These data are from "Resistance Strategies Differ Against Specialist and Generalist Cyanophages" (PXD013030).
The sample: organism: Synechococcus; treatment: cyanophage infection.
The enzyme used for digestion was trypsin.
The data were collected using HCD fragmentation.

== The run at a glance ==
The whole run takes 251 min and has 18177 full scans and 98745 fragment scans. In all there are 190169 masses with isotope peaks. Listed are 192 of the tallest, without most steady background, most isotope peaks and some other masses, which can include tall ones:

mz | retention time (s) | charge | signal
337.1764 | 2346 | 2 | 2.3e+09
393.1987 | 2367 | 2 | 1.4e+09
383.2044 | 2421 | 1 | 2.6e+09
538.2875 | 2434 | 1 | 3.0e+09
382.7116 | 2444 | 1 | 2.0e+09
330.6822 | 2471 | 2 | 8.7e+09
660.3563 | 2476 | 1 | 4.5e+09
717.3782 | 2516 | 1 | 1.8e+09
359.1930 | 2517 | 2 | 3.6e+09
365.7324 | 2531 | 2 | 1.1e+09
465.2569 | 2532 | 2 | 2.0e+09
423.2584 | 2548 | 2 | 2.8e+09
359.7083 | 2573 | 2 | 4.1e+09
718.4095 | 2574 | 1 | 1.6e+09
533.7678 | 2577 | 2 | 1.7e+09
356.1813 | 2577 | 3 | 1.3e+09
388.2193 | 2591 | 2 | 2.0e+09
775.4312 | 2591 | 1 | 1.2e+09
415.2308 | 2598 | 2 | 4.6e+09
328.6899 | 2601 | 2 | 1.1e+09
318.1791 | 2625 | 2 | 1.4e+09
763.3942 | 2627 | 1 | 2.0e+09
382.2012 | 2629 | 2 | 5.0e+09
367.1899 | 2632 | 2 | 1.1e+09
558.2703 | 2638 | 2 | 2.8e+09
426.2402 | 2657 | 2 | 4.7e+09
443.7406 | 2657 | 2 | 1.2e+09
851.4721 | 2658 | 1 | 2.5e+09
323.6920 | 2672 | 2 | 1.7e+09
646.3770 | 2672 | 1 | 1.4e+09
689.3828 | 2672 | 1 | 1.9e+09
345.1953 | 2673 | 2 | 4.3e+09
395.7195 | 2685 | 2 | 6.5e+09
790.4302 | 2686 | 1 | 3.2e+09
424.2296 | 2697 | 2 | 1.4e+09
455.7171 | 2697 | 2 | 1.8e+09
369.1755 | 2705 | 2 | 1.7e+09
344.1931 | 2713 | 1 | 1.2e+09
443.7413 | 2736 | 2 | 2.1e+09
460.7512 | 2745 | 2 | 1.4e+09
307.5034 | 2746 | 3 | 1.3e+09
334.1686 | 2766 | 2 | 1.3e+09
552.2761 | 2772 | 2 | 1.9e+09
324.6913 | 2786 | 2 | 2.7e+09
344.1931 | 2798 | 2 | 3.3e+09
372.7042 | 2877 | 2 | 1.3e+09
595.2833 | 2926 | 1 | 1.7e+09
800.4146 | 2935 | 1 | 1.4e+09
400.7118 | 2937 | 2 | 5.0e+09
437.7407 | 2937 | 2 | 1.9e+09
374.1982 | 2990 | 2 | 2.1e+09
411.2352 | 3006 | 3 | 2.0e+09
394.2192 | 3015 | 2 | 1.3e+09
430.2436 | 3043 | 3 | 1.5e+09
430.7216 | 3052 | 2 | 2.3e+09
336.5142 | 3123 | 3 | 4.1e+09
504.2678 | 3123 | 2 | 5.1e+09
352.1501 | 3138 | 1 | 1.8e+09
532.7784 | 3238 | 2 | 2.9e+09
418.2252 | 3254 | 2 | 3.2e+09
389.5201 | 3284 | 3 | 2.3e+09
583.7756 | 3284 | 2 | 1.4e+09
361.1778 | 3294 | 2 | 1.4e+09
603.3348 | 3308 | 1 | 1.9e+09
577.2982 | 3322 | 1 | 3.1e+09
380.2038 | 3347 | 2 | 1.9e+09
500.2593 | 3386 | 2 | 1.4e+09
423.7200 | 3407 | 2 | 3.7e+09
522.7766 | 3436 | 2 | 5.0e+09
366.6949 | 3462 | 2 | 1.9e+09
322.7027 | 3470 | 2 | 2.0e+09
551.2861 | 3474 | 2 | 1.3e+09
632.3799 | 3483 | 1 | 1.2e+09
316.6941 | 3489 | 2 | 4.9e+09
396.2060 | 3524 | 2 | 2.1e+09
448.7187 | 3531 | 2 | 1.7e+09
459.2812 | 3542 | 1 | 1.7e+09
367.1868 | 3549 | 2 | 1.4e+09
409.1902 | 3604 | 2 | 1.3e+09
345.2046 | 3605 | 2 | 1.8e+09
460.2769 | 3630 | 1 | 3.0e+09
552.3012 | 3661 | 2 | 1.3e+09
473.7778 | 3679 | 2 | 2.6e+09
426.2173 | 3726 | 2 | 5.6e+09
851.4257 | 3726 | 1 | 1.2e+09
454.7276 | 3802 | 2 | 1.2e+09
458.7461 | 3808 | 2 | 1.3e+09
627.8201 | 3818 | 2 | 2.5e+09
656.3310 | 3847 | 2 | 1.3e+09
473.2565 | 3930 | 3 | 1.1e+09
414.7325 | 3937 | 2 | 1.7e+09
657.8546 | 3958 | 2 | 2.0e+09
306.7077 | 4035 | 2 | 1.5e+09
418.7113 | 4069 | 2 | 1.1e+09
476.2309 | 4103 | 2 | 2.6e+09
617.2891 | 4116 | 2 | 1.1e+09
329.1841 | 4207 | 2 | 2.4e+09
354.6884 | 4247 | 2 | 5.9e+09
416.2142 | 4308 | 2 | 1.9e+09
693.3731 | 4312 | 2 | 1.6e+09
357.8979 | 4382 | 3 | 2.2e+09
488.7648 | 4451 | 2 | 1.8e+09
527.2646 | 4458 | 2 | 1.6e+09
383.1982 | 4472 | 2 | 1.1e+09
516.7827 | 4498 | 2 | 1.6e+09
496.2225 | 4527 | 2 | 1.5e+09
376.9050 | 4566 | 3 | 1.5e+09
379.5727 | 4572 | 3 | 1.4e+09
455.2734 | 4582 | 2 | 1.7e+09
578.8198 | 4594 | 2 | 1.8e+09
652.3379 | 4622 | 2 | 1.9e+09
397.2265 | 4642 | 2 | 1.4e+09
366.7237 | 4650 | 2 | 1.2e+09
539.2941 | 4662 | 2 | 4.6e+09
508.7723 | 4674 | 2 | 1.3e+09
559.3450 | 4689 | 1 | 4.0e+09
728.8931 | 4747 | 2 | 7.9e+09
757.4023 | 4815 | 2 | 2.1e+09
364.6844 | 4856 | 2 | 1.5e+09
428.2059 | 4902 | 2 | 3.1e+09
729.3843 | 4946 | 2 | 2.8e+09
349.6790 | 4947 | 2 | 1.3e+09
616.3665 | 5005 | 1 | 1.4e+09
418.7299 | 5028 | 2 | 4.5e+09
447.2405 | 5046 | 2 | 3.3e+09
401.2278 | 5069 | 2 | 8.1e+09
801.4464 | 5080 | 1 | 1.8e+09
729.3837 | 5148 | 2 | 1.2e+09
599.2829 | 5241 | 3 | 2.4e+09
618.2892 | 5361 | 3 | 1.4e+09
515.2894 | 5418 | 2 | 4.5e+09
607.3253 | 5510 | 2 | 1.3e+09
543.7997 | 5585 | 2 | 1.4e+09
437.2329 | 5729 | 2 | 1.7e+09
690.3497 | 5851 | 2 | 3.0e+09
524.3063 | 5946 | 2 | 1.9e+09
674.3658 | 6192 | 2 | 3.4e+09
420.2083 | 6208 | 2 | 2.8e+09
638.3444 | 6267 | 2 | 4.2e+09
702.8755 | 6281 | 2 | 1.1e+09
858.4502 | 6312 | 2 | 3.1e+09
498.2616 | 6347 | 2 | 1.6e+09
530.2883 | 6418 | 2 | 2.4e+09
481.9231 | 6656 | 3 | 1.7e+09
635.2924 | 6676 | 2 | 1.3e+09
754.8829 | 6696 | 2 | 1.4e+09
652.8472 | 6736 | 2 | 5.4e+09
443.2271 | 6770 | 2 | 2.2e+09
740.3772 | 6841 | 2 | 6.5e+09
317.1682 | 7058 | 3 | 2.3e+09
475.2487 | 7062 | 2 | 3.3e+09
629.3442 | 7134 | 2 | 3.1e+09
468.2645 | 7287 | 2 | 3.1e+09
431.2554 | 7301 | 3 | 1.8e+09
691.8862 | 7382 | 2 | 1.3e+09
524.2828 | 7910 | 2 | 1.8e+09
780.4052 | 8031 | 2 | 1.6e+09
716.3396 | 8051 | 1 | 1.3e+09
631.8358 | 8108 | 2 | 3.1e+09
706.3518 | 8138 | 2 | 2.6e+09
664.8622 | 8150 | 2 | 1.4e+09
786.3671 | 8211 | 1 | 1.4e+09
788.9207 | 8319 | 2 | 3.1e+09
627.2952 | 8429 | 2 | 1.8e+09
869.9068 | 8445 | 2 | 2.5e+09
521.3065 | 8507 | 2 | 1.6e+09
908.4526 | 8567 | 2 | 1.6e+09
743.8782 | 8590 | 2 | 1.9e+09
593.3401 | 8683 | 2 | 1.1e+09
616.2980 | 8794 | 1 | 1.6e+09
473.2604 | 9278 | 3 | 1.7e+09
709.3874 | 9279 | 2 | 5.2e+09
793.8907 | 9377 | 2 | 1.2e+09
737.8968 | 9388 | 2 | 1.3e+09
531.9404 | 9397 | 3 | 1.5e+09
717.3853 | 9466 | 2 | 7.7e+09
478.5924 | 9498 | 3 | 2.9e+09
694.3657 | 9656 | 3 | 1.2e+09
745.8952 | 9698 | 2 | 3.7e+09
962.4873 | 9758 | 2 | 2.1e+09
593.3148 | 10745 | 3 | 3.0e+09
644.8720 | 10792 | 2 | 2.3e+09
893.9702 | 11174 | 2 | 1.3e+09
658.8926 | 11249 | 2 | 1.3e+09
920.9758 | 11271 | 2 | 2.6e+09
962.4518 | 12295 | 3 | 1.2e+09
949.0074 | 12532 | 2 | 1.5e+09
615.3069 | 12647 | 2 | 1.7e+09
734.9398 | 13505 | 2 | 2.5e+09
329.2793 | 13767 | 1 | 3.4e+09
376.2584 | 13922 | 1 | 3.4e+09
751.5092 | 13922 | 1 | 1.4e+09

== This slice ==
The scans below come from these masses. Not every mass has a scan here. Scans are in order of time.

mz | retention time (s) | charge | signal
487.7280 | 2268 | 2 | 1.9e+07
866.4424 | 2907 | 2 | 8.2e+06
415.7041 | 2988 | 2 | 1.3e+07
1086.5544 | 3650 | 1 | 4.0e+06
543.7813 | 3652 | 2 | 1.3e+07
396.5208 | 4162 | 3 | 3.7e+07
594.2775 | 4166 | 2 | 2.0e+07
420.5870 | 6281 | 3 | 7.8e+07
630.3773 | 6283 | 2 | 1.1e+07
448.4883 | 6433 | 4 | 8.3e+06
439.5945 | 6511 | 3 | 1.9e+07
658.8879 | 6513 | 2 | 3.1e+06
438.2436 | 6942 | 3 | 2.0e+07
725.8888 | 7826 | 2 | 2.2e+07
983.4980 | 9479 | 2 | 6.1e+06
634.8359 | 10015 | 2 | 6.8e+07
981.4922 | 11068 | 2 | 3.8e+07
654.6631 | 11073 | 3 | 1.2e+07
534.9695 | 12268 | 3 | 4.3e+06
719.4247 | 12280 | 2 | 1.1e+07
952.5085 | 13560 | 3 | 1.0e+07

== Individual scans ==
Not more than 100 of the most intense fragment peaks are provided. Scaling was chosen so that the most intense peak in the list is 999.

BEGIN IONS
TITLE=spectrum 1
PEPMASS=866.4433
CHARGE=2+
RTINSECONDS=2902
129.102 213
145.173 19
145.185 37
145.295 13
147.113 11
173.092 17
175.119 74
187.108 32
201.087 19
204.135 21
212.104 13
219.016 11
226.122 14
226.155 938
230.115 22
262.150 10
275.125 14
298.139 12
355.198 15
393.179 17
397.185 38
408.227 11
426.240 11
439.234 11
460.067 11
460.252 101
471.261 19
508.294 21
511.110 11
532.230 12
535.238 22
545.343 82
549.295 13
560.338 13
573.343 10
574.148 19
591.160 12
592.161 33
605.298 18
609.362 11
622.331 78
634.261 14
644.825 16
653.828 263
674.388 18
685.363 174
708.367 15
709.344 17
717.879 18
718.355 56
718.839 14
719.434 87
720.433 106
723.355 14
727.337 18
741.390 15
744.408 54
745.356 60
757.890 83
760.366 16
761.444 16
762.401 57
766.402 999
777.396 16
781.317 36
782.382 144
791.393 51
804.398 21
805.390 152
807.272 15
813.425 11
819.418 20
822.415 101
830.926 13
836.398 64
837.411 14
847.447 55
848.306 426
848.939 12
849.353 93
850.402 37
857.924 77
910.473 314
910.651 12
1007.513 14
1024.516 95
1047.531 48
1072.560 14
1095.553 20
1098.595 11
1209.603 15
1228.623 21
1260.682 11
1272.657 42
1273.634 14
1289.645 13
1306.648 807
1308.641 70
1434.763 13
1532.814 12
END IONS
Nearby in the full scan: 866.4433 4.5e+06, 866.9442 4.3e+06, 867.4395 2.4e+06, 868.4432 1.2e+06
Proposed sequence: AEPKPNANPQPQPTSR
How sure: 99%
Peak assignments: [(175.119, "y1"), (262.150, "y2"), (460.252, "y4"), (685.363, "y6"), (813.425, "y7"), (910.473, "y8"), (1024.516, "y9"), (1095.553, "y10"), (1209.603, "y11"), (605.298, "y11 2+"), (1306.648, "y12"), (653.828, "y12 2+"), (717.879, "y13 2+"), (766.402, "y14 2+"), (830.926, "y15 2+"), (201.087, "b2"), (298.139, "b3"), (426.240, "b4"), (708.367, "b7"), (822.415, "b8"), (1047.531, "b10"), (644.825, "y12-H2O 2+"), (757.890, "y14-NH3 2+"), (408.227, "b4-H2O"), (804.398, "b8-H2O"), (805.390, "b8-NH3"), (173.092, "a2"), (857.924, "precursor-NH3 2+"), (212.104, "int. PN"), (226.155, "int. PK"), (355.198, "int. EPK"), (397.185, "int. PNAN"), (622.331, "int. PKPNAN")]

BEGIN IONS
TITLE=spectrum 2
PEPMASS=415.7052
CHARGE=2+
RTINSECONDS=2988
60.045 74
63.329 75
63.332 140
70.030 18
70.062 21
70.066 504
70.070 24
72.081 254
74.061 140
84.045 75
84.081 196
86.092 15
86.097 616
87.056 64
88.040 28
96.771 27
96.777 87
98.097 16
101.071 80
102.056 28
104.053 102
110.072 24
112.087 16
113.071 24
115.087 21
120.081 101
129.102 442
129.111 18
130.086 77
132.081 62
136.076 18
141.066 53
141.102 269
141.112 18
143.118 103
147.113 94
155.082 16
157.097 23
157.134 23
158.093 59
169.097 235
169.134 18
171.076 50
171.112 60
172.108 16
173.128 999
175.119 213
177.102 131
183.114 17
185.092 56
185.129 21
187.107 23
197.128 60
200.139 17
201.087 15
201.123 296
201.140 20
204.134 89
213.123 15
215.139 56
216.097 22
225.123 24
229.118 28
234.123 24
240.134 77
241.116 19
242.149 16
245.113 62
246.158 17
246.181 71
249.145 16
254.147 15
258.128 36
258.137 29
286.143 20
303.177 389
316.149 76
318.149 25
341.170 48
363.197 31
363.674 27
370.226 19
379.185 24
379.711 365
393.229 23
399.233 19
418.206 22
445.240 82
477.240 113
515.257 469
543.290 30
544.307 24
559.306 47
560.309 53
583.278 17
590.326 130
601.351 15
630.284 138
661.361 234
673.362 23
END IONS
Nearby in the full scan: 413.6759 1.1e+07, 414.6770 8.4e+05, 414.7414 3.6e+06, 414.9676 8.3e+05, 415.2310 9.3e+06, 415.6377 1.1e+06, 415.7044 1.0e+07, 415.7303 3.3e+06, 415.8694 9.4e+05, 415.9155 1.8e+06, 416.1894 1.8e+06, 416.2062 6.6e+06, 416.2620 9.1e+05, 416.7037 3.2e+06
Proposed sequence: SLDPDQR
How sure: 98%
Peak assignments: [(175.119, "y1"), (303.177, "y2"), (418.206, "y3"), (515.257, "y4"), (258.128, "y4 2+"), (630.284, "y5"), (201.123, "b2"), (316.149, "b3"), (158.093, "y1-NH3"), (363.674, "y6-NH3 2+"), (183.114, "b2-H2O"), (60.045, "a1"), (173.128, "a2"), (229.118, "int. LD"), (70.066, "Imm-P"), (84.045, "Imm-Q-NH3"), (86.097, "Imm-L/I"), (88.040, "Imm-D"), (101.071, "Imm-Q"), (112.087, "Imm-R-NH3")]

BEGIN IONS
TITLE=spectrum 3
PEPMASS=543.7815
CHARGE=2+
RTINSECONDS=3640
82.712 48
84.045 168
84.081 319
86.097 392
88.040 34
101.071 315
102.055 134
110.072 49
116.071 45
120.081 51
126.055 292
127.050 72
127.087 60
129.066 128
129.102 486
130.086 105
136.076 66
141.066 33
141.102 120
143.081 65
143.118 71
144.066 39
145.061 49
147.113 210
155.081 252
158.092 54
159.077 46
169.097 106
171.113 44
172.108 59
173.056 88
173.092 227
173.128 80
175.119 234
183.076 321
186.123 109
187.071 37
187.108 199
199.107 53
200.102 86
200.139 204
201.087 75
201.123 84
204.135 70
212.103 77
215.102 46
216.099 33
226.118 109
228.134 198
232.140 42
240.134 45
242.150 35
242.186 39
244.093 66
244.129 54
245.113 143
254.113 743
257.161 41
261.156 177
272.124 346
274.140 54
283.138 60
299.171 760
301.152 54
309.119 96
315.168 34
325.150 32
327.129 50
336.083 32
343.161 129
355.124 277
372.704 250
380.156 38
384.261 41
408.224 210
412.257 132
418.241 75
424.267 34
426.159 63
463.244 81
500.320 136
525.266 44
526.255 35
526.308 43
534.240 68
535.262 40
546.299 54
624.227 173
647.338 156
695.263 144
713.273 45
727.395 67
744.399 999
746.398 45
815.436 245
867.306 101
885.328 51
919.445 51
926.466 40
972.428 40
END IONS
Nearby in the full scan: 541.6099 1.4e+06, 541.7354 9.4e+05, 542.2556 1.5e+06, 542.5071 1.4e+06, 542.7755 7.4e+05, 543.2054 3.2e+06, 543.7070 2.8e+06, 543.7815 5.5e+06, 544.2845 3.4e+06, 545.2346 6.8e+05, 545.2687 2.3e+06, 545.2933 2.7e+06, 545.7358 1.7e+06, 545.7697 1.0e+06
Proposed sequence: [+42.0106]-TQAPTQSGVR
How sure: 99%
Peak assignments: [(175.119, "y1"), (418.241, "y4"), (546.299, "y5"), (744.399, "y7"), (372.704, "y7 2+"), (815.436, "y8"), (408.224, "y8 2+"), (144.066, "b1"), (272.124, "b2"), (343.161, "b3"), (158.092, "y1-NH3"), (257.161, "y2-NH3"), (926.466, "y9-NH3"), (463.244, "y9-H2O 2+"), (254.113, "b2-H2O"), (325.150, "b3-H2O"), (116.071, "a1"), (244.129, "a2"), (315.168, "a3"), (535.262, "precursor-NH3 2+"), (84.045, "Imm-Q-NH3"), (101.071, "Imm-Q")]

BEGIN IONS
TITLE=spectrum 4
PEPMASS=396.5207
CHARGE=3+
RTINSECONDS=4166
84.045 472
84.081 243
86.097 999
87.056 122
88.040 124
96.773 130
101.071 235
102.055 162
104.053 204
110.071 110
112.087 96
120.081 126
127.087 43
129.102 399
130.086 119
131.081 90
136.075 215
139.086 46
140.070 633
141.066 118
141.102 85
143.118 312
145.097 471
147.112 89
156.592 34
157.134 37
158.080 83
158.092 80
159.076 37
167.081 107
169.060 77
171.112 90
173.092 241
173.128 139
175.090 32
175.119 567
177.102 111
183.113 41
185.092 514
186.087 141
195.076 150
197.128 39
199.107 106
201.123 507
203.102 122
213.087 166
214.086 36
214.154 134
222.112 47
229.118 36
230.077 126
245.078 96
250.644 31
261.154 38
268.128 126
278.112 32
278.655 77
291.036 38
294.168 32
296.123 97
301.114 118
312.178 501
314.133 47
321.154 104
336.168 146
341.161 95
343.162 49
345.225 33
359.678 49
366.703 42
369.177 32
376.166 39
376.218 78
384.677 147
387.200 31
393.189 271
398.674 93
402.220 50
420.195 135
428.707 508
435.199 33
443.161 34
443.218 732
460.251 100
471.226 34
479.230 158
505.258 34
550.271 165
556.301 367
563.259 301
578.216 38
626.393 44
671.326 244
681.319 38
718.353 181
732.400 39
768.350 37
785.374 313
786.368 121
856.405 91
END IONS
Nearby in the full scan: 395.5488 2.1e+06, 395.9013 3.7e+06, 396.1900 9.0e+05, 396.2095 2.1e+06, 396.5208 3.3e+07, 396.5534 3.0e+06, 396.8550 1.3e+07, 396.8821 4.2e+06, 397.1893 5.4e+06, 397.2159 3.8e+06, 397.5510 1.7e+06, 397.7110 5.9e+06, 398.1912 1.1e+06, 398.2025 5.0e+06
Proposed sequence: ETTANDLMHR
How sure: 99%
Peak assignments: [(175.119, "y1"), (312.178, "y2"), (156.592, "y2 2+"), (443.218, "y3"), (222.112, "y3 2+"), (556.301, "y4"), (278.655, "y4 2+"), (671.326, "y5"), (336.168, "y5 2+"), (785.374, "y6"), (393.189, "y6 2+"), (856.405, "y7"), (428.707, "y7 2+"), (479.230, "y8 2+"), (158.092, "y1-NH3"), (294.168, "y2-H2O"), (768.350, "y6-NH3"), (384.677, "y6-NH3 2+"), (420.195, "y7-NH3 2+"), (213.087, "b2-H2O"), (314.133, "b3-H2O"), (102.055, "a1"), (203.102, "a2"), (301.114, "int. AND"), (343.162, "int. NDL"), (84.045, "Imm-E-H2O"), (86.097, "Imm-L/I"), (87.056, "Imm-N"), (88.040, "Imm-D"), (104.053, "Imm-M"), (110.071, "Imm-H"), (112.087, "Imm-R-NH3")]

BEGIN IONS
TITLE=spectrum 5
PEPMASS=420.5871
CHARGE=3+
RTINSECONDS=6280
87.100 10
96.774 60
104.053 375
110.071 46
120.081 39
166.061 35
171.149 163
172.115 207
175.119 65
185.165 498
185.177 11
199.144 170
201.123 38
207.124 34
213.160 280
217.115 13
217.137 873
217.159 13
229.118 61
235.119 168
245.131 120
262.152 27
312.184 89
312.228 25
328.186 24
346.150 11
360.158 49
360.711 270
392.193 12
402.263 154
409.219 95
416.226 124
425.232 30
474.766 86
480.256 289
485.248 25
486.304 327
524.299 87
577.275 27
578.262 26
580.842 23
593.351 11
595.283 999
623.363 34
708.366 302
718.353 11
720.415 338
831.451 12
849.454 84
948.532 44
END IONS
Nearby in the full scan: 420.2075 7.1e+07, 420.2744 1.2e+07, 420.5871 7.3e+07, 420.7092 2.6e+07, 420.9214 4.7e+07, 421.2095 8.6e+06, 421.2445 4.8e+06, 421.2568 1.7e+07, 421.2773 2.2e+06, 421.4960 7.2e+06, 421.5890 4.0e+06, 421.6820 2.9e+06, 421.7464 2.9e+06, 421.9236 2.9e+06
Proposed sequence: VLVVEPHPTLR
How sure: 99%
Peak assignments: [(175.119, "y1"), (486.304, "y4"), (623.363, "y5"), (312.184, "y5 2+"), (720.415, "y6"), (360.711, "y6 2+"), (849.454, "y7"), (425.232, "y7 2+"), (948.532, "y8"), (474.766, "y8 2+"), (524.299, "y9 2+"), (580.842, "y10 2+"), (213.160, "b2"), (312.228, "b3"), (831.451, "y7-H2O"), (416.226, "y7-H2O 2+"), (185.165, "a2"), (328.186, "int. VVE"), (110.071, "Imm-H")]
Apparently also in the isolation window: MLDAFSR (2+, m/z 420.21): b2 245.131, y2 262.152, b3 360.158, y3 409.219, y4 480.256, b5 578.262, y5 595.283, y6 708.366

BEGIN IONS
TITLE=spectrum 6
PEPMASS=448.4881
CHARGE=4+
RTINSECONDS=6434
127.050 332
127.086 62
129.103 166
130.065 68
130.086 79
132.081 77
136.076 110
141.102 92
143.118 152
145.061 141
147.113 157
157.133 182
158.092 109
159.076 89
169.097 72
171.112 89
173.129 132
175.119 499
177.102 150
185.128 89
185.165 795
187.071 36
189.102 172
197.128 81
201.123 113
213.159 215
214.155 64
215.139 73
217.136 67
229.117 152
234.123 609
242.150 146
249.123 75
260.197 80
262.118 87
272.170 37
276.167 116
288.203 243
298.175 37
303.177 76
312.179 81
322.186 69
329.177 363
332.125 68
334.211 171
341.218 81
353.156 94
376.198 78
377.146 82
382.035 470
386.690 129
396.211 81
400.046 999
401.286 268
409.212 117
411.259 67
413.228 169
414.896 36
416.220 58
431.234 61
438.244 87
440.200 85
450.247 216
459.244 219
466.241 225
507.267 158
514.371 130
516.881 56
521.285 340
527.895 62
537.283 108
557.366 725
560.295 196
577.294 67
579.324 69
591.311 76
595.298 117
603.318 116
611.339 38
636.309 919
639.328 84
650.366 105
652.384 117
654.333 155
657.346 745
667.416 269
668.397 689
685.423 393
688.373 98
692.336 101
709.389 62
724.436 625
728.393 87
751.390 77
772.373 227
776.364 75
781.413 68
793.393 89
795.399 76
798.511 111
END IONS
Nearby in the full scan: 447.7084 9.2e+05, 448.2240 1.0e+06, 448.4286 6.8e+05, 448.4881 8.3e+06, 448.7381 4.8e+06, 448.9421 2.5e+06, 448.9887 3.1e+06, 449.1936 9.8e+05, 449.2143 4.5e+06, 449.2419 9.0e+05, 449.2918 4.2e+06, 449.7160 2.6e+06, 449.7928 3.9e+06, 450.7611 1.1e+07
Proposed sequence: LSGHAIAQGAIDPTFHR
How sure: 99%
Peak assignments: [(175.119, "y1"), (312.179, "y2"), (459.244, "y3"), (560.295, "y4"), (657.346, "y5"), (329.177, "y5 2+"), (772.373, "y6"), (386.690, "y6 2+"), (201.123, "b2"), (466.241, "b5"), (579.324, "b6"), (650.366, "b7"), (158.092, "y1-NH3"), (189.102, "b4-H2O 2+"), (173.129, "a2"), (438.244, "a5"), (242.150, "int. GAI"), (322.186, "int. HAI"), (353.156, "int. SGHA")]
Apparently also in the isolation window: VIQPSLLK (2+, m/z 449.29): y1 147.113, b2 213.159, y2 260.197, b3 341.218, y5 557.366, y6 685.423, y7 798.511

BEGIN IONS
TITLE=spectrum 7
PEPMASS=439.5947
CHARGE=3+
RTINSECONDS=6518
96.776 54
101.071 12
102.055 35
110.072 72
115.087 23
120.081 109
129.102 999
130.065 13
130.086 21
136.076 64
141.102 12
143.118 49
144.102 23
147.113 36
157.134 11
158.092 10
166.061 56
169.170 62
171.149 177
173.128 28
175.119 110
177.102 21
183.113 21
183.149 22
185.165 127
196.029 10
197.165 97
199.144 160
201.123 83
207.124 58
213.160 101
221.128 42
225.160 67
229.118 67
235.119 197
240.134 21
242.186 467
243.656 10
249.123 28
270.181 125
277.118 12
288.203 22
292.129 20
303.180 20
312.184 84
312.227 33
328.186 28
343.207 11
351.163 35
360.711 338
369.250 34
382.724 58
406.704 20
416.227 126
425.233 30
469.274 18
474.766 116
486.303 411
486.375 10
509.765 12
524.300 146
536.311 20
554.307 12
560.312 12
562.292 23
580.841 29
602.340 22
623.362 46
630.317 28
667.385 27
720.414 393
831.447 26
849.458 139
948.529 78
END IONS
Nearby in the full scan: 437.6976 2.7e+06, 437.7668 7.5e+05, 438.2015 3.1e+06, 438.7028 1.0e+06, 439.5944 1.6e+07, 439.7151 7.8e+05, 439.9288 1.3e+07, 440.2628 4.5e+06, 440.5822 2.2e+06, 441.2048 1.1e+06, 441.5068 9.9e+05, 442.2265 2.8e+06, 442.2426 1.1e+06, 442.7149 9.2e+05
Against scan 5, the neutral mass is about 57.02 Da heavier. Shared peaks include scan 5's y6, y6 2+, y7, y7 2+, y8, y8 2+, y9 2+ and y10 2+. Moved by the same mass: that scan's b2 to 270.181, b3 to 369.250.
Proposed sequence: [+57.0215]-VLVVEPHPTLR
How sure: 85%
Peak assignments: [(175.119, "y1"), (288.203, "y2"), (486.303, "y4"), (243.656, "y4 2+"), (623.362, "y5"), (312.184, "y5 2+"), (720.414, "y6"), (360.711, "y6 2+"), (849.458, "y7"), (425.233, "y7 2+"), (948.529, "y8"), (474.766, "y8 2+"), (524.300, "y9 2+"), (580.841, "y10 2+"), (270.181, "b2"), (369.250, "b3"), (158.092, "y1-NH3"), (469.274, "y4-NH3"), (303.180, "y5-H2O 2+"), (831.447, "y7-H2O"), (416.227, "y7-H2O 2+"), (129.102, "a1"), (242.186, "a2"), (171.149, "int. VV-CO"), (185.165, "int. LV-CO"), (199.144, "int. VV"), (201.123, "int. VE-CO"), (207.124, "int. PH-CO"), (213.160, "int. LV"), (229.118, "int. VE"), (235.119, "int. PH"), (312.227, "int. LVV"), (328.186, "int. VVE"), (102.055, "Imm-E"), (110.072, "Imm-H")]

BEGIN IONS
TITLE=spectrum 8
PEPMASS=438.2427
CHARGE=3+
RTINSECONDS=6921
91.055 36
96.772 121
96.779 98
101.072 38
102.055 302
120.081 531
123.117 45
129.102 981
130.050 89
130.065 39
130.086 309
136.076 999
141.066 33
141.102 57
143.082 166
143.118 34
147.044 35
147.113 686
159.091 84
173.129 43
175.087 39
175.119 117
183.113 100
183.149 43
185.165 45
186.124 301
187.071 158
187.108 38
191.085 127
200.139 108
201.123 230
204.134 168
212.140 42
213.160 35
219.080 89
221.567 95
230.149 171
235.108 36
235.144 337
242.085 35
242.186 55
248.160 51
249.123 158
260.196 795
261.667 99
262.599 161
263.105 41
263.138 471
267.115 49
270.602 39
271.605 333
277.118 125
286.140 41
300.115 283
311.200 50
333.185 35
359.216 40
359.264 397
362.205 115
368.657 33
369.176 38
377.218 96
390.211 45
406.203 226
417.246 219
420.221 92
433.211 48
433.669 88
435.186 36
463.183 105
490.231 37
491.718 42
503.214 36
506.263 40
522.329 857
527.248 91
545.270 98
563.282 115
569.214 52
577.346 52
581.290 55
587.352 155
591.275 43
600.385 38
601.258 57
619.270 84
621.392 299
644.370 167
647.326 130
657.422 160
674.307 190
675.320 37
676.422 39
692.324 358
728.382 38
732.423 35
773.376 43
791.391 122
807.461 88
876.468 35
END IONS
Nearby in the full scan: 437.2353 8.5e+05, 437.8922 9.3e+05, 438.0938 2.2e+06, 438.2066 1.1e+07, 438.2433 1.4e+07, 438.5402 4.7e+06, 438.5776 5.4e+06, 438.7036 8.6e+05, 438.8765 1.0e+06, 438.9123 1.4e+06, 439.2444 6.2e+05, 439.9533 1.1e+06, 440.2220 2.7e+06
Proposed sequence: TKFEGEVYVLK
How sure: 99%
Peak assignments: [(147.113, "y1"), (260.196, "y2"), (359.264, "y3"), (522.329, "y4"), (261.667, "y4 2+"), (621.392, "y5"), (311.200, "y5 2+"), (807.461, "y7"), (230.149, "b2"), (377.218, "b3"), (506.263, "b4"), (563.282, "b5"), (692.324, "b6"), (791.391, "b7"), (129.102, "y1-H2O"), (130.086, "y1-NH3"), (242.186, "y2-H2O"), (732.423, "y6-H2O"), (212.140, "b2-H2O"), (545.270, "b5-H2O"), (674.307, "b6-H2O"), (773.376, "b7-H2O"), (185.165, "int. VL-CO"), (187.071, "int. EG"), (213.160, "int. VL"), (235.144, "int. VY-CO"), (249.123, "int. FE-CO"), (263.138, "int. VY"), (277.118, "int. FE"), (286.140, "int. GEV"), (362.205, "int. VYV"), (463.183, "int. FEGE"), (102.055, "Imm-E"), (120.081, "Imm-F"), (136.076, "Imm-Y")]

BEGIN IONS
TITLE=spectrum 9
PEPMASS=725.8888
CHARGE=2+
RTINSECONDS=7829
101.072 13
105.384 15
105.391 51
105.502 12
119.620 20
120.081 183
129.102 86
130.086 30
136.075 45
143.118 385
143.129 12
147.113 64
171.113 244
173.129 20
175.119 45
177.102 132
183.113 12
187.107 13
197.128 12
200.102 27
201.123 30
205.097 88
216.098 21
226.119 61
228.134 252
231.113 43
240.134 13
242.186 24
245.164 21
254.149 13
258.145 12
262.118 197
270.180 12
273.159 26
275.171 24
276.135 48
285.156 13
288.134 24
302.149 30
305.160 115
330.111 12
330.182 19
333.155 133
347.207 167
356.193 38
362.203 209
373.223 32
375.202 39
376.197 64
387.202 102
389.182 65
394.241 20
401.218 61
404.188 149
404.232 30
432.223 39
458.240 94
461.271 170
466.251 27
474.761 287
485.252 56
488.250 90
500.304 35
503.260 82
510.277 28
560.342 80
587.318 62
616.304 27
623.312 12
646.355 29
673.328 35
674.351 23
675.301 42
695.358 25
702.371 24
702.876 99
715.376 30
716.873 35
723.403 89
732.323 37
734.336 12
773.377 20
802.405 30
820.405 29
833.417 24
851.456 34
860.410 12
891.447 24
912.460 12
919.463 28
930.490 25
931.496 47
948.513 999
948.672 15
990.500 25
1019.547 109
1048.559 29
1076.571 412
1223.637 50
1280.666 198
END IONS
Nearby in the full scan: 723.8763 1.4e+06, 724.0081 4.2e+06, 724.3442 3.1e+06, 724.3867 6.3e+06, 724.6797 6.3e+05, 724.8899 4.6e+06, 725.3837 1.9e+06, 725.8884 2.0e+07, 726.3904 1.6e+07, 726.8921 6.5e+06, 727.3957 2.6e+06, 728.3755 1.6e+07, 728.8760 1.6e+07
Proposed sequence: AVGFGAPQYVVSQK
How sure: 99%
Peak assignments: [(147.113, "y1"), (275.171, "y2"), (362.203, "y3"), (461.271, "y4"), (560.342, "y5"), (723.403, "y6"), (851.456, "y7"), (948.513, "y8"), (474.761, "y8 2+"), (1019.547, "y9"), (510.277, "y9 2+"), (1076.571, "y10"), (1223.637, "y11"), (1280.666, "y12"), (171.113, "b2"), (228.134, "b3"), (375.202, "b4"), (432.223, "b5"), (503.260, "b6"), (990.500, "b10"), (129.102, "y1-H2O"), (130.086, "y1-NH3"), (258.145, "y2-NH3"), (466.251, "y8-NH3 2+"), (485.252, "b6-H2O"), (143.118, "a2"), (347.207, "a4"), (177.102, "int. GF-CO"), (187.107, "int. VS"), (205.097, "int. GF"), (216.098, "int. SQ"), (226.119, "int. PQ"), (262.118, "int. GFG"), (276.135, "int. FGA"), (333.155, "int. GFGA"), (389.182, "int. PQY"), (488.250, "int. PQYV"), (587.318, "int. PQYVV"), (674.351, "int. PQYVVS"), (101.072, "Imm-Q"), (120.081, "Imm-F"), (136.075, "Imm-Y")]

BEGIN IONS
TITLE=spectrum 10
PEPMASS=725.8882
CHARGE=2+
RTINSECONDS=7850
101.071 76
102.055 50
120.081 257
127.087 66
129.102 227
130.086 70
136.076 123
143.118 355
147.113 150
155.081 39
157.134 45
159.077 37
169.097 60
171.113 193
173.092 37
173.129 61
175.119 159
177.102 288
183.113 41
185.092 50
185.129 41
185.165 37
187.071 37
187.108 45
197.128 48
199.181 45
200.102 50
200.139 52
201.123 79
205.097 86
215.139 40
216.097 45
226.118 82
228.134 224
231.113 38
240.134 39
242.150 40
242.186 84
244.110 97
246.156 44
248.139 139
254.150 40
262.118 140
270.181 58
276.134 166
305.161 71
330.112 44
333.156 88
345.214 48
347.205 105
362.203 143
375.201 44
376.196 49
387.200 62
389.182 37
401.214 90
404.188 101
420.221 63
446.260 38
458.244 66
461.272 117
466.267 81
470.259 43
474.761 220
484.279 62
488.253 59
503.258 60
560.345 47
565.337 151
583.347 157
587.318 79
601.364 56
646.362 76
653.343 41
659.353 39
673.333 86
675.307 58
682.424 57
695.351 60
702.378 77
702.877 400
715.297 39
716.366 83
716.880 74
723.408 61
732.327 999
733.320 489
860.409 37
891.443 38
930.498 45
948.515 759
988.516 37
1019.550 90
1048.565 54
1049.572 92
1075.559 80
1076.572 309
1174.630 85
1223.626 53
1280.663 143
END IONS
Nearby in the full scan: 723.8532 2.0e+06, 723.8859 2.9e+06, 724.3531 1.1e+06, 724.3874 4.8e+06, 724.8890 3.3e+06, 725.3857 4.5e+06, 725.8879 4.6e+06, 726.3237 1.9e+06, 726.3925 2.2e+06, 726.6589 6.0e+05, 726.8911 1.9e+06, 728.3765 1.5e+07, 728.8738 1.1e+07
Same precursor as scan 9 and at about the same time. The peaks in common include that scan's y4, y5, y6, y8, y8 2+, y9, y10 and y12.
Proposed sequence: AVGFGAPQYVVSQK
How sure: 99%
Peak assignments: [(147.113, "y1"), (362.203, "y3"), (461.272, "y4"), (560.345, "y5"), (723.408, "y6"), (948.515, "y8"), (474.761, "y8 2+"), (1019.550, "y9"), (1076.572, "y10"), (1280.663, "y12"), (171.113, "b2"), (228.134, "b3"), (375.201, "b4"), (503.258, "b6"), (891.443, "b9"), (129.102, "y1-H2O"), (130.086, "y1-NH3"), (930.498, "y8-H2O"), (143.118, "a2"), (200.139, "a3"), (347.205, "a4"), (716.880, "precursor-H2O 2+"), (226.118, "int. GAP"), (262.118, "int. GFG"), (276.134, "int. FGA"), (333.156, "int. GFGA"), (389.182, "int. PQY"), (488.253, "int. PQYV"), (587.318, "int. PQYVV"), (101.071, "Imm-Q"), (120.081, "Imm-F"), (136.076, "Imm-Y")]

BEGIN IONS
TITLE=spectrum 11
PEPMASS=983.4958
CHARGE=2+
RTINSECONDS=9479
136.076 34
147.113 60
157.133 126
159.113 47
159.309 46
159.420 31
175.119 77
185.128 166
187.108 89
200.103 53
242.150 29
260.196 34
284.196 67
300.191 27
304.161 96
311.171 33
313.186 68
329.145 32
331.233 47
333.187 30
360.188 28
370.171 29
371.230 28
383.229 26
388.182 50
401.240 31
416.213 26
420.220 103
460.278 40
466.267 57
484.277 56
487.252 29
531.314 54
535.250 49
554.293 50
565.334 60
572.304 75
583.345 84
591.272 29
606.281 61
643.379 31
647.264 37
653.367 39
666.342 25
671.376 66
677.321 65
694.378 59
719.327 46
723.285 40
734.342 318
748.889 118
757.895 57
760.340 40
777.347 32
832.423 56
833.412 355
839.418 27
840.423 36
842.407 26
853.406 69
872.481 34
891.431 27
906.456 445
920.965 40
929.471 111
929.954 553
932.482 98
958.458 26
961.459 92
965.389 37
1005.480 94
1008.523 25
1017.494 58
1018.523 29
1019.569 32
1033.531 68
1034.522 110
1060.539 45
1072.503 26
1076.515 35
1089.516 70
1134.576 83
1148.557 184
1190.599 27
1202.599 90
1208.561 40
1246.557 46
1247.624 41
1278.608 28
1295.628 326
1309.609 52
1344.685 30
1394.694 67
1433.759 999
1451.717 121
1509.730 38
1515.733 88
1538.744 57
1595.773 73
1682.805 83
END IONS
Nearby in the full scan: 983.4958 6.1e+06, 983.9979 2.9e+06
Proposed sequence: AIVSGSGVFNQPDYAEAIK
How sure: 99%
Peak assignments: [(147.113, "y1"), (260.196, "y2"), (331.233, "y3"), (460.278, "y4"), (531.314, "y5"), (694.378, "y6"), (906.456, "y8"), (1034.522, "y9"), (1148.557, "y10"), (1295.628, "y11"), (1394.694, "y12"), (1451.717, "y13"), (1538.744, "y14"), (1595.773, "y15"), (1682.805, "y16"), (891.431, "y17 2+"), (185.128, "b2"), (284.196, "b3"), (371.230, "b4"), (572.304, "b7"), (671.376, "b8"), (932.482, "b10"), (1060.539, "b11"), (1017.494, "y9-NH3"), (1278.608, "y11-NH3"), (554.293, "b7-H2O"), (653.367, "b8-H2O"), (157.133, "a2"), (643.379, "a8"), (300.191, "int. IVS"), (647.264, "int. PDYAEA"), (136.076, "Imm-Y")]

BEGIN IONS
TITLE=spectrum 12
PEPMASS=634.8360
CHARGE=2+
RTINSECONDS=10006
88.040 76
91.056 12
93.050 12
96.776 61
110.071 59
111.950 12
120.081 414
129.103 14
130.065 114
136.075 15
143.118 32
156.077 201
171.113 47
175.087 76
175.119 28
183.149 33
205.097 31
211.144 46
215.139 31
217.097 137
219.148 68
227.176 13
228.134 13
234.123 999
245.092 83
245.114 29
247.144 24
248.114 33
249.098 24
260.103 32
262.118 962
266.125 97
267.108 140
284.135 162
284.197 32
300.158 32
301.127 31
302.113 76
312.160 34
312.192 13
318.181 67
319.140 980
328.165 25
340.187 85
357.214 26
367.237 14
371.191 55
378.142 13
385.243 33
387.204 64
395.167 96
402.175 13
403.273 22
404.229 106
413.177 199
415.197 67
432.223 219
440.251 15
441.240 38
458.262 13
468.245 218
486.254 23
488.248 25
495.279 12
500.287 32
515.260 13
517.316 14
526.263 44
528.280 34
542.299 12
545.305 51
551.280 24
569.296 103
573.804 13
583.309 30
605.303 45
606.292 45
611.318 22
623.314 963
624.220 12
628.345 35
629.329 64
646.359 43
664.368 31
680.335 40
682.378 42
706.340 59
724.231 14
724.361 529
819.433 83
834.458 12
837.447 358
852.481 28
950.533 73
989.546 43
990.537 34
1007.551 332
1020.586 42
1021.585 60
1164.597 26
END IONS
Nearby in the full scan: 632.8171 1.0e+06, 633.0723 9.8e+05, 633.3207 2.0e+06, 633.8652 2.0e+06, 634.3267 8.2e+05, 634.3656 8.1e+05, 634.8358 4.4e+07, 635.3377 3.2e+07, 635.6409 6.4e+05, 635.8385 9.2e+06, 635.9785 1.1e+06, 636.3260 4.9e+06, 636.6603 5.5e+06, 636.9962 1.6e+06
Proposed sequence: NFGLLTPIEQH
How sure: 99%
Peak assignments: [(156.077, "y1"), (284.135, "y2"), (413.177, "y3"), (526.263, "y4"), (623.314, "y5"), (312.160, "y5 2+"), (724.361, "y6"), (837.447, "y7"), (950.533, "y8"), (1007.551, "y9"), (262.118, "b2"), (319.140, "b3"), (432.223, "b4"), (545.305, "b5"), (646.359, "b6"), (266.125, "y2-H2O"), (267.108, "y2-NH3"), (395.167, "y3-H2O"), (605.303, "y5-H2O"), (606.292, "y5-NH3"), (819.433, "y7-H2O"), (989.546, "y9-H2O"), (495.279, "y9-H2O 2+"), (569.296, "y10-NH3 2+"), (245.092, "b2-NH3"), (301.127, "b3-H2O"), (302.113, "b3-NH3"), (415.197, "b4-NH3"), (528.280, "b5-NH3"), (628.345, "b6-H2O"), (629.329, "b6-NH3"), (234.123, "a2"), (404.229, "a4"), (517.316, "a5"), (143.118, "int. GL-CO"), (171.113, "int. GL"), (183.149, "int. PI-CO"), (205.097, "int. FG"), (211.144, "int. PI"), (215.139, "int. LT"), (227.176, "int. LL"), (284.197, "int. GLL"), (312.192, "int. LTP"), (318.181, "int. FGL"), (340.187, "int. PIE"), (371.191, "int. IEQ"), (385.243, "int. GLLT"), (468.245, "int. PIEQ"), (110.071, "Imm-H"), (120.081, "Imm-F")]

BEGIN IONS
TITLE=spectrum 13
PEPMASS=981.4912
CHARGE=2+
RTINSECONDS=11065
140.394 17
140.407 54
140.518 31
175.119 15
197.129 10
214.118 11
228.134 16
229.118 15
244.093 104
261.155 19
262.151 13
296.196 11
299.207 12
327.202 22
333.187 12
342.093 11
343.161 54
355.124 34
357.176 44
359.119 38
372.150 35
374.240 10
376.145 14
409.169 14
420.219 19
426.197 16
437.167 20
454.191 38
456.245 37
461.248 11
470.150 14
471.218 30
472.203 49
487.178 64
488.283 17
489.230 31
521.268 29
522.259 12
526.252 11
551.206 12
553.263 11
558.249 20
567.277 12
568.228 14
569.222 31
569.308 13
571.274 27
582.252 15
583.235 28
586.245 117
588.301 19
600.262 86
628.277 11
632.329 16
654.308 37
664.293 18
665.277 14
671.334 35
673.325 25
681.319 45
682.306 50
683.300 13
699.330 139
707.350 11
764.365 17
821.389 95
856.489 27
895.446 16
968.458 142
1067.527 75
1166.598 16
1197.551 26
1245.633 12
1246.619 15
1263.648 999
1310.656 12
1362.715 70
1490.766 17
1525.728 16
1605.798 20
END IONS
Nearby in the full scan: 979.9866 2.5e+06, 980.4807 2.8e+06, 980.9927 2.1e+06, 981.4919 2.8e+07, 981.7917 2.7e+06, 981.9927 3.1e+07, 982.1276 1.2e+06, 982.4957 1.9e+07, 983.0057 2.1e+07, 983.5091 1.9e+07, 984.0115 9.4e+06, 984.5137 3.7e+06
Proposed sequence: IDQDQVPVVFGGWTSASR
How sure: 99%
Peak assignments: [(175.119, "y1"), (262.151, "y2"), (333.187, "y3"), (420.219, "y4"), (521.268, "y5"), (707.350, "y6"), (764.365, "y7"), (821.389, "y8"), (968.458, "y9"), (1067.527, "y10"), (1166.598, "y11"), (1263.648, "y12"), (632.329, "y12 2+"), (1362.715, "y13"), (1490.766, "y14"), (1605.798, "y15"), (229.118, "b2"), (357.176, "b3"), (472.203, "b4"), (600.262, "b5"), (699.330, "b6"), (895.446, "b8"), (1245.633, "y12-H2O"), (1246.619, "y12-NH3"), (454.191, "b4-H2O"), (582.252, "b5-H2O"), (583.235, "b5-NH3"), (681.319, "b6-H2O"), (682.306, "b6-NH3"), (1525.728, "b14-NH3"), (671.334, "a6"), (197.129, "int. VP"), (228.134, "int. QV"), (244.093, "int. DQ"), (296.196, "int. VPV"), (343.161, "int. DQV"), (359.119, "int. DQD"), (372.150, "int. QDQ"), (471.218, "int. QDQV"), (487.178, "int. DQDQ")]

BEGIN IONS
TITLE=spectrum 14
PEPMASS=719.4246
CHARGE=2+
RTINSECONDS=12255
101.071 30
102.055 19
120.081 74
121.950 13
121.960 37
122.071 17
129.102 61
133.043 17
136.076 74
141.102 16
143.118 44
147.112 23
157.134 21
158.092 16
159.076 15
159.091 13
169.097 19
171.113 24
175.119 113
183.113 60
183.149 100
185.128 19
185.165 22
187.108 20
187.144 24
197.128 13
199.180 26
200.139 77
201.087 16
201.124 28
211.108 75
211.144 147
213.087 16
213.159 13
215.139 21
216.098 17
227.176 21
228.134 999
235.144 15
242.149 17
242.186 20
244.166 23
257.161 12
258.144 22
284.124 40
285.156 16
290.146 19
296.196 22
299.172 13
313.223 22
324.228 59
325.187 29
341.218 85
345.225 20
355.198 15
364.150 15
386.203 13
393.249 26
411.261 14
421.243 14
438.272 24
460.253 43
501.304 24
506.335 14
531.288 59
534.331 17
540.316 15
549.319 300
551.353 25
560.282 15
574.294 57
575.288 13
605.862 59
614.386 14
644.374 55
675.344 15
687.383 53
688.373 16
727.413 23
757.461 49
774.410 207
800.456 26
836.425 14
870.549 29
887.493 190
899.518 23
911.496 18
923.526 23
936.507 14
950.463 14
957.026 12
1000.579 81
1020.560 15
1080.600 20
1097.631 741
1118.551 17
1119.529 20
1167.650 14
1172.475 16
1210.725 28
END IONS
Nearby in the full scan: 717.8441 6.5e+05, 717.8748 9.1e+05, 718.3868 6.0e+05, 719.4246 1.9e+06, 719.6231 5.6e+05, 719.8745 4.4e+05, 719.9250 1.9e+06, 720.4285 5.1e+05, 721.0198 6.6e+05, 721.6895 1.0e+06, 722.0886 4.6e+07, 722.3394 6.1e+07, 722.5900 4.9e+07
Proposed sequence: LNIPLLSLNAVDR
How sure: 99%
Peak assignments: [(175.119, "y1"), (290.146, "y2"), (460.253, "y4"), (574.294, "y5"), (687.383, "y6"), (774.410, "y7"), (887.493, "y8"), (1000.579, "y9"), (1097.631, "y10"), (549.319, "y10 2+"), (1210.725, "y11"), (605.862, "y11 2+"), (228.134, "b2"), (341.218, "b3"), (438.272, "b4"), (551.353, "b5"), (158.092, "y1-NH3"), (1080.600, "y10-NH3"), (540.316, "y10-H2O 2+"), (211.108, "b2-NH3"), (421.243, "b4-NH3"), (534.331, "b5-NH3"), (200.139, "a2"), (313.223, "a3"), (143.118, "int. AV-CO"), (171.113, "int. AV"), (183.113, "int. LS-H2O"), (183.149, "int. IP-CO"), (199.180, "int. LL-CO"), (201.124, "int. LS"), (211.144, "int. IP"), (227.176, "int. LL"), (285.156, "int. NAV"), (299.172, "int. LNA"), (324.228, "int. IPL"), (325.187, "int. NIP"), (386.203, "int. SLNA"), (411.261, "int. PLLS")]

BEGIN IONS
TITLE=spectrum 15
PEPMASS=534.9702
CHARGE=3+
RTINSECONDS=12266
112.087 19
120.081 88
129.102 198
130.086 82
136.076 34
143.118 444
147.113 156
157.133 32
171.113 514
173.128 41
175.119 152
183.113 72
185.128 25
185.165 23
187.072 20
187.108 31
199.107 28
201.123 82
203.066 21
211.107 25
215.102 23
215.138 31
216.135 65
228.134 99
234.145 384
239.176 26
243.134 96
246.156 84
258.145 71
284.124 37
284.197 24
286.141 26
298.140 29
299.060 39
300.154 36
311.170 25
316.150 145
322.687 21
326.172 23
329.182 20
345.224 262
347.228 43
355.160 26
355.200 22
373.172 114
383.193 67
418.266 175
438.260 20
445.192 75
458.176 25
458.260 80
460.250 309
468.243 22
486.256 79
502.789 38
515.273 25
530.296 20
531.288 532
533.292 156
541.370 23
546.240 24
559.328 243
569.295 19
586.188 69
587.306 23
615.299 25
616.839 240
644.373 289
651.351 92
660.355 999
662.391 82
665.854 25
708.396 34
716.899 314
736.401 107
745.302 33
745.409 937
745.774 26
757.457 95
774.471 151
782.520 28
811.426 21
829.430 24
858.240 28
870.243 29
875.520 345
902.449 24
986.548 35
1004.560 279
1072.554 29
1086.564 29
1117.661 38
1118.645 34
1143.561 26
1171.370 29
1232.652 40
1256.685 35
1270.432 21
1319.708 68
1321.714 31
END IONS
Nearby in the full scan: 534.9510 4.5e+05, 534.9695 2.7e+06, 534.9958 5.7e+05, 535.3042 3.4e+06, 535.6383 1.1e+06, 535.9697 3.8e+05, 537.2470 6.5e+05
Proposed sequence: [+57.0215]-EVSLLEMIGRSLAK
How sure: 70%
Could also be: E[+57.0215]VSLLEMIGRSLAK [10%]
Peak assignments, taking the likeliest candidate: [(147.113, "y1"), (418.266, "y4"), (875.520, "y8"), (438.260, "y8 2+"), (1004.560, "y9"), (502.789, "y9 2+"), (1117.661, "y10"), (559.328, "y10 2+"), (187.072, "b1"), (286.141, "b2"), (373.172, "b3"), (486.256, "b4"), (129.102, "y1-H2O"), (130.086, "y1-NH3"), (201.123, "y2-NH3"), (986.548, "y9-H2O"), (355.160, "b3-H2O"), (468.243, "b4-H2O"), (258.145, "a2"), (458.260, "a4"), (112.087, "Imm-R-NH3")]

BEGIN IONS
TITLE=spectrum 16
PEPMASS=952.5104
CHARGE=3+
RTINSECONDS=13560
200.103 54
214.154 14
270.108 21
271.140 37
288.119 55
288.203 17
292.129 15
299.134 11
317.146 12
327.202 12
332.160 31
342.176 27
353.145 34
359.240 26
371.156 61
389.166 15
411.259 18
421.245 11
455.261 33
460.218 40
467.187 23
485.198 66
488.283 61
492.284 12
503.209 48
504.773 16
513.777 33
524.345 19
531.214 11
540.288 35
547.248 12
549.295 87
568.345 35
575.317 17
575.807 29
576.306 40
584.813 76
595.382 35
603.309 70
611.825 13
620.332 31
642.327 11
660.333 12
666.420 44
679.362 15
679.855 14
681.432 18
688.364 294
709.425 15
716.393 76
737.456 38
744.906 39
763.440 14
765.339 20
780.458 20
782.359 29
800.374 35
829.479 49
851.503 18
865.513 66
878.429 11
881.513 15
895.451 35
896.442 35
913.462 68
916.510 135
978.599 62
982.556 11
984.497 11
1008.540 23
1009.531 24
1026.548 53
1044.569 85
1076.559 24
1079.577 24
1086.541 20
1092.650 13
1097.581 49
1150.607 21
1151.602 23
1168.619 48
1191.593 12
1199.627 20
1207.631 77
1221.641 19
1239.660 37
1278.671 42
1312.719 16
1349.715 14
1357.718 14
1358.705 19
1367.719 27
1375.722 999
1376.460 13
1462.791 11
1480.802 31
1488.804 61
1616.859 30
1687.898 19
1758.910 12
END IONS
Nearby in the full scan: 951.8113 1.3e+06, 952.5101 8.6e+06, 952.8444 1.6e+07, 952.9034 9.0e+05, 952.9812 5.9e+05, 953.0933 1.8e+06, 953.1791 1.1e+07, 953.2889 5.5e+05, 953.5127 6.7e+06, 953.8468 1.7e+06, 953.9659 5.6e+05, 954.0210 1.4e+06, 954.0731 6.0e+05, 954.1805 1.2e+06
Proposed sequence: DATTNPSLILAAAQIPAYQSLIDEALR
How sure: 99%
Peak assignments: [(288.203, "y2"), (359.240, "y3"), (488.283, "y4"), (603.309, "y5"), (716.393, "y6"), (829.479, "y7"), (916.510, "y8"), (1044.569, "y9"), (1207.631, "y10"), (1278.671, "y11"), (1375.722, "y12"), (688.364, "y12 2+"), (1488.804, "y13"), (744.906, "y13 2+"), (1616.859, "y14"), (1687.898, "y15"), (288.119, "b3"), (389.166, "b4"), (503.209, "b5"), (800.374, "b8"), (913.462, "b9"), (1026.548, "b10"), (1097.581, "b11"), (1168.619, "b12"), (1239.660, "b13"), (1367.719, "b14"), (1480.802, "b15"), (513.777, "y9-H2O 2+"), (1357.718, "y12-H2O"), (1358.705, "y12-NH3"), (679.362, "y12-H2O 2+"), (679.855, "y12-NH3 2+"), (270.108, "b3-H2O"), (371.156, "b4-H2O"), (485.198, "b5-H2O"), (895.451, "b9-H2O"), (896.442, "b9-NH3"), (1008.540, "b10-H2O"), (1079.577, "b11-H2O"), (1150.607, "b12-H2O"), (1151.602, "b12-NH3"), (1221.641, "b13-H2O"), (1349.715, "b14-H2O"), (1462.791, "b15-H2O"), (200.103, "int. AQ"), (271.140, "int. AAQ"), (292.129, "int. YQ"), (299.134, "int. NPS"), (317.146, "int. TTN"), (327.202, "int. LAAA"), (332.160, "int. PAY"), (342.176, "int. AAAQ"), (411.259, "int. PSLI"), (460.218, "int. PAYQ"), (524.345, "int. PSLIL"), (547.248, "int. PAYQS"), (595.382, "int. PSLILA"), (660.333, "int. PAYQSL")]

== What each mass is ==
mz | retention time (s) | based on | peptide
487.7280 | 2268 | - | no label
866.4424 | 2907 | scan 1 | AEPKPNANPQPQPTSR
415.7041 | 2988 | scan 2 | SLDPDQR
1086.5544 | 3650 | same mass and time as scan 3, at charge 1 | [+42.0106]-TQAPTQSGVR
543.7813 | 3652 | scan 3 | [+42.0106]-TQAPTQSGVR
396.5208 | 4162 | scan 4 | ETTANDLMHR
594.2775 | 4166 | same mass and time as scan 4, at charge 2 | ETTANDLMHR
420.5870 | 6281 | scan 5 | VLVVEPHPTLR
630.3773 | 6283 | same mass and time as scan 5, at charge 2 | VLVVEPHPTLR
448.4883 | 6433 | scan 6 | LSGHAIAQGAIDPTFHR
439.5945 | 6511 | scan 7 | [+57.0215]-VLVVEPHPTLR
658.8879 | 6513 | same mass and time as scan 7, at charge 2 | [+57.0215]-VLVVEPHPTLR
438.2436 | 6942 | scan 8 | TKFEGEVYVLK
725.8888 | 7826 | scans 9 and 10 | AVGFGAPQYVVSQK
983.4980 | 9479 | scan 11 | AIVSGSGVFNQPDYAEAIK
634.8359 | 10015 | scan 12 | NFGLLTPIEQH
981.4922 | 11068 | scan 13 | IDQDQVPVVFGGWTSASR
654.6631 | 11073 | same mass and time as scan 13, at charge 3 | IDQDQVPVVFGGWTSASR
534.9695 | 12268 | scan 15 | [+57.0215]-EVSLLEMIGRSLAK (uncertain)
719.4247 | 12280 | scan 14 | LNIPLLSLNAVDR
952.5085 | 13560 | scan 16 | DATTNPSLILAAAQIPAYQSLIDEALR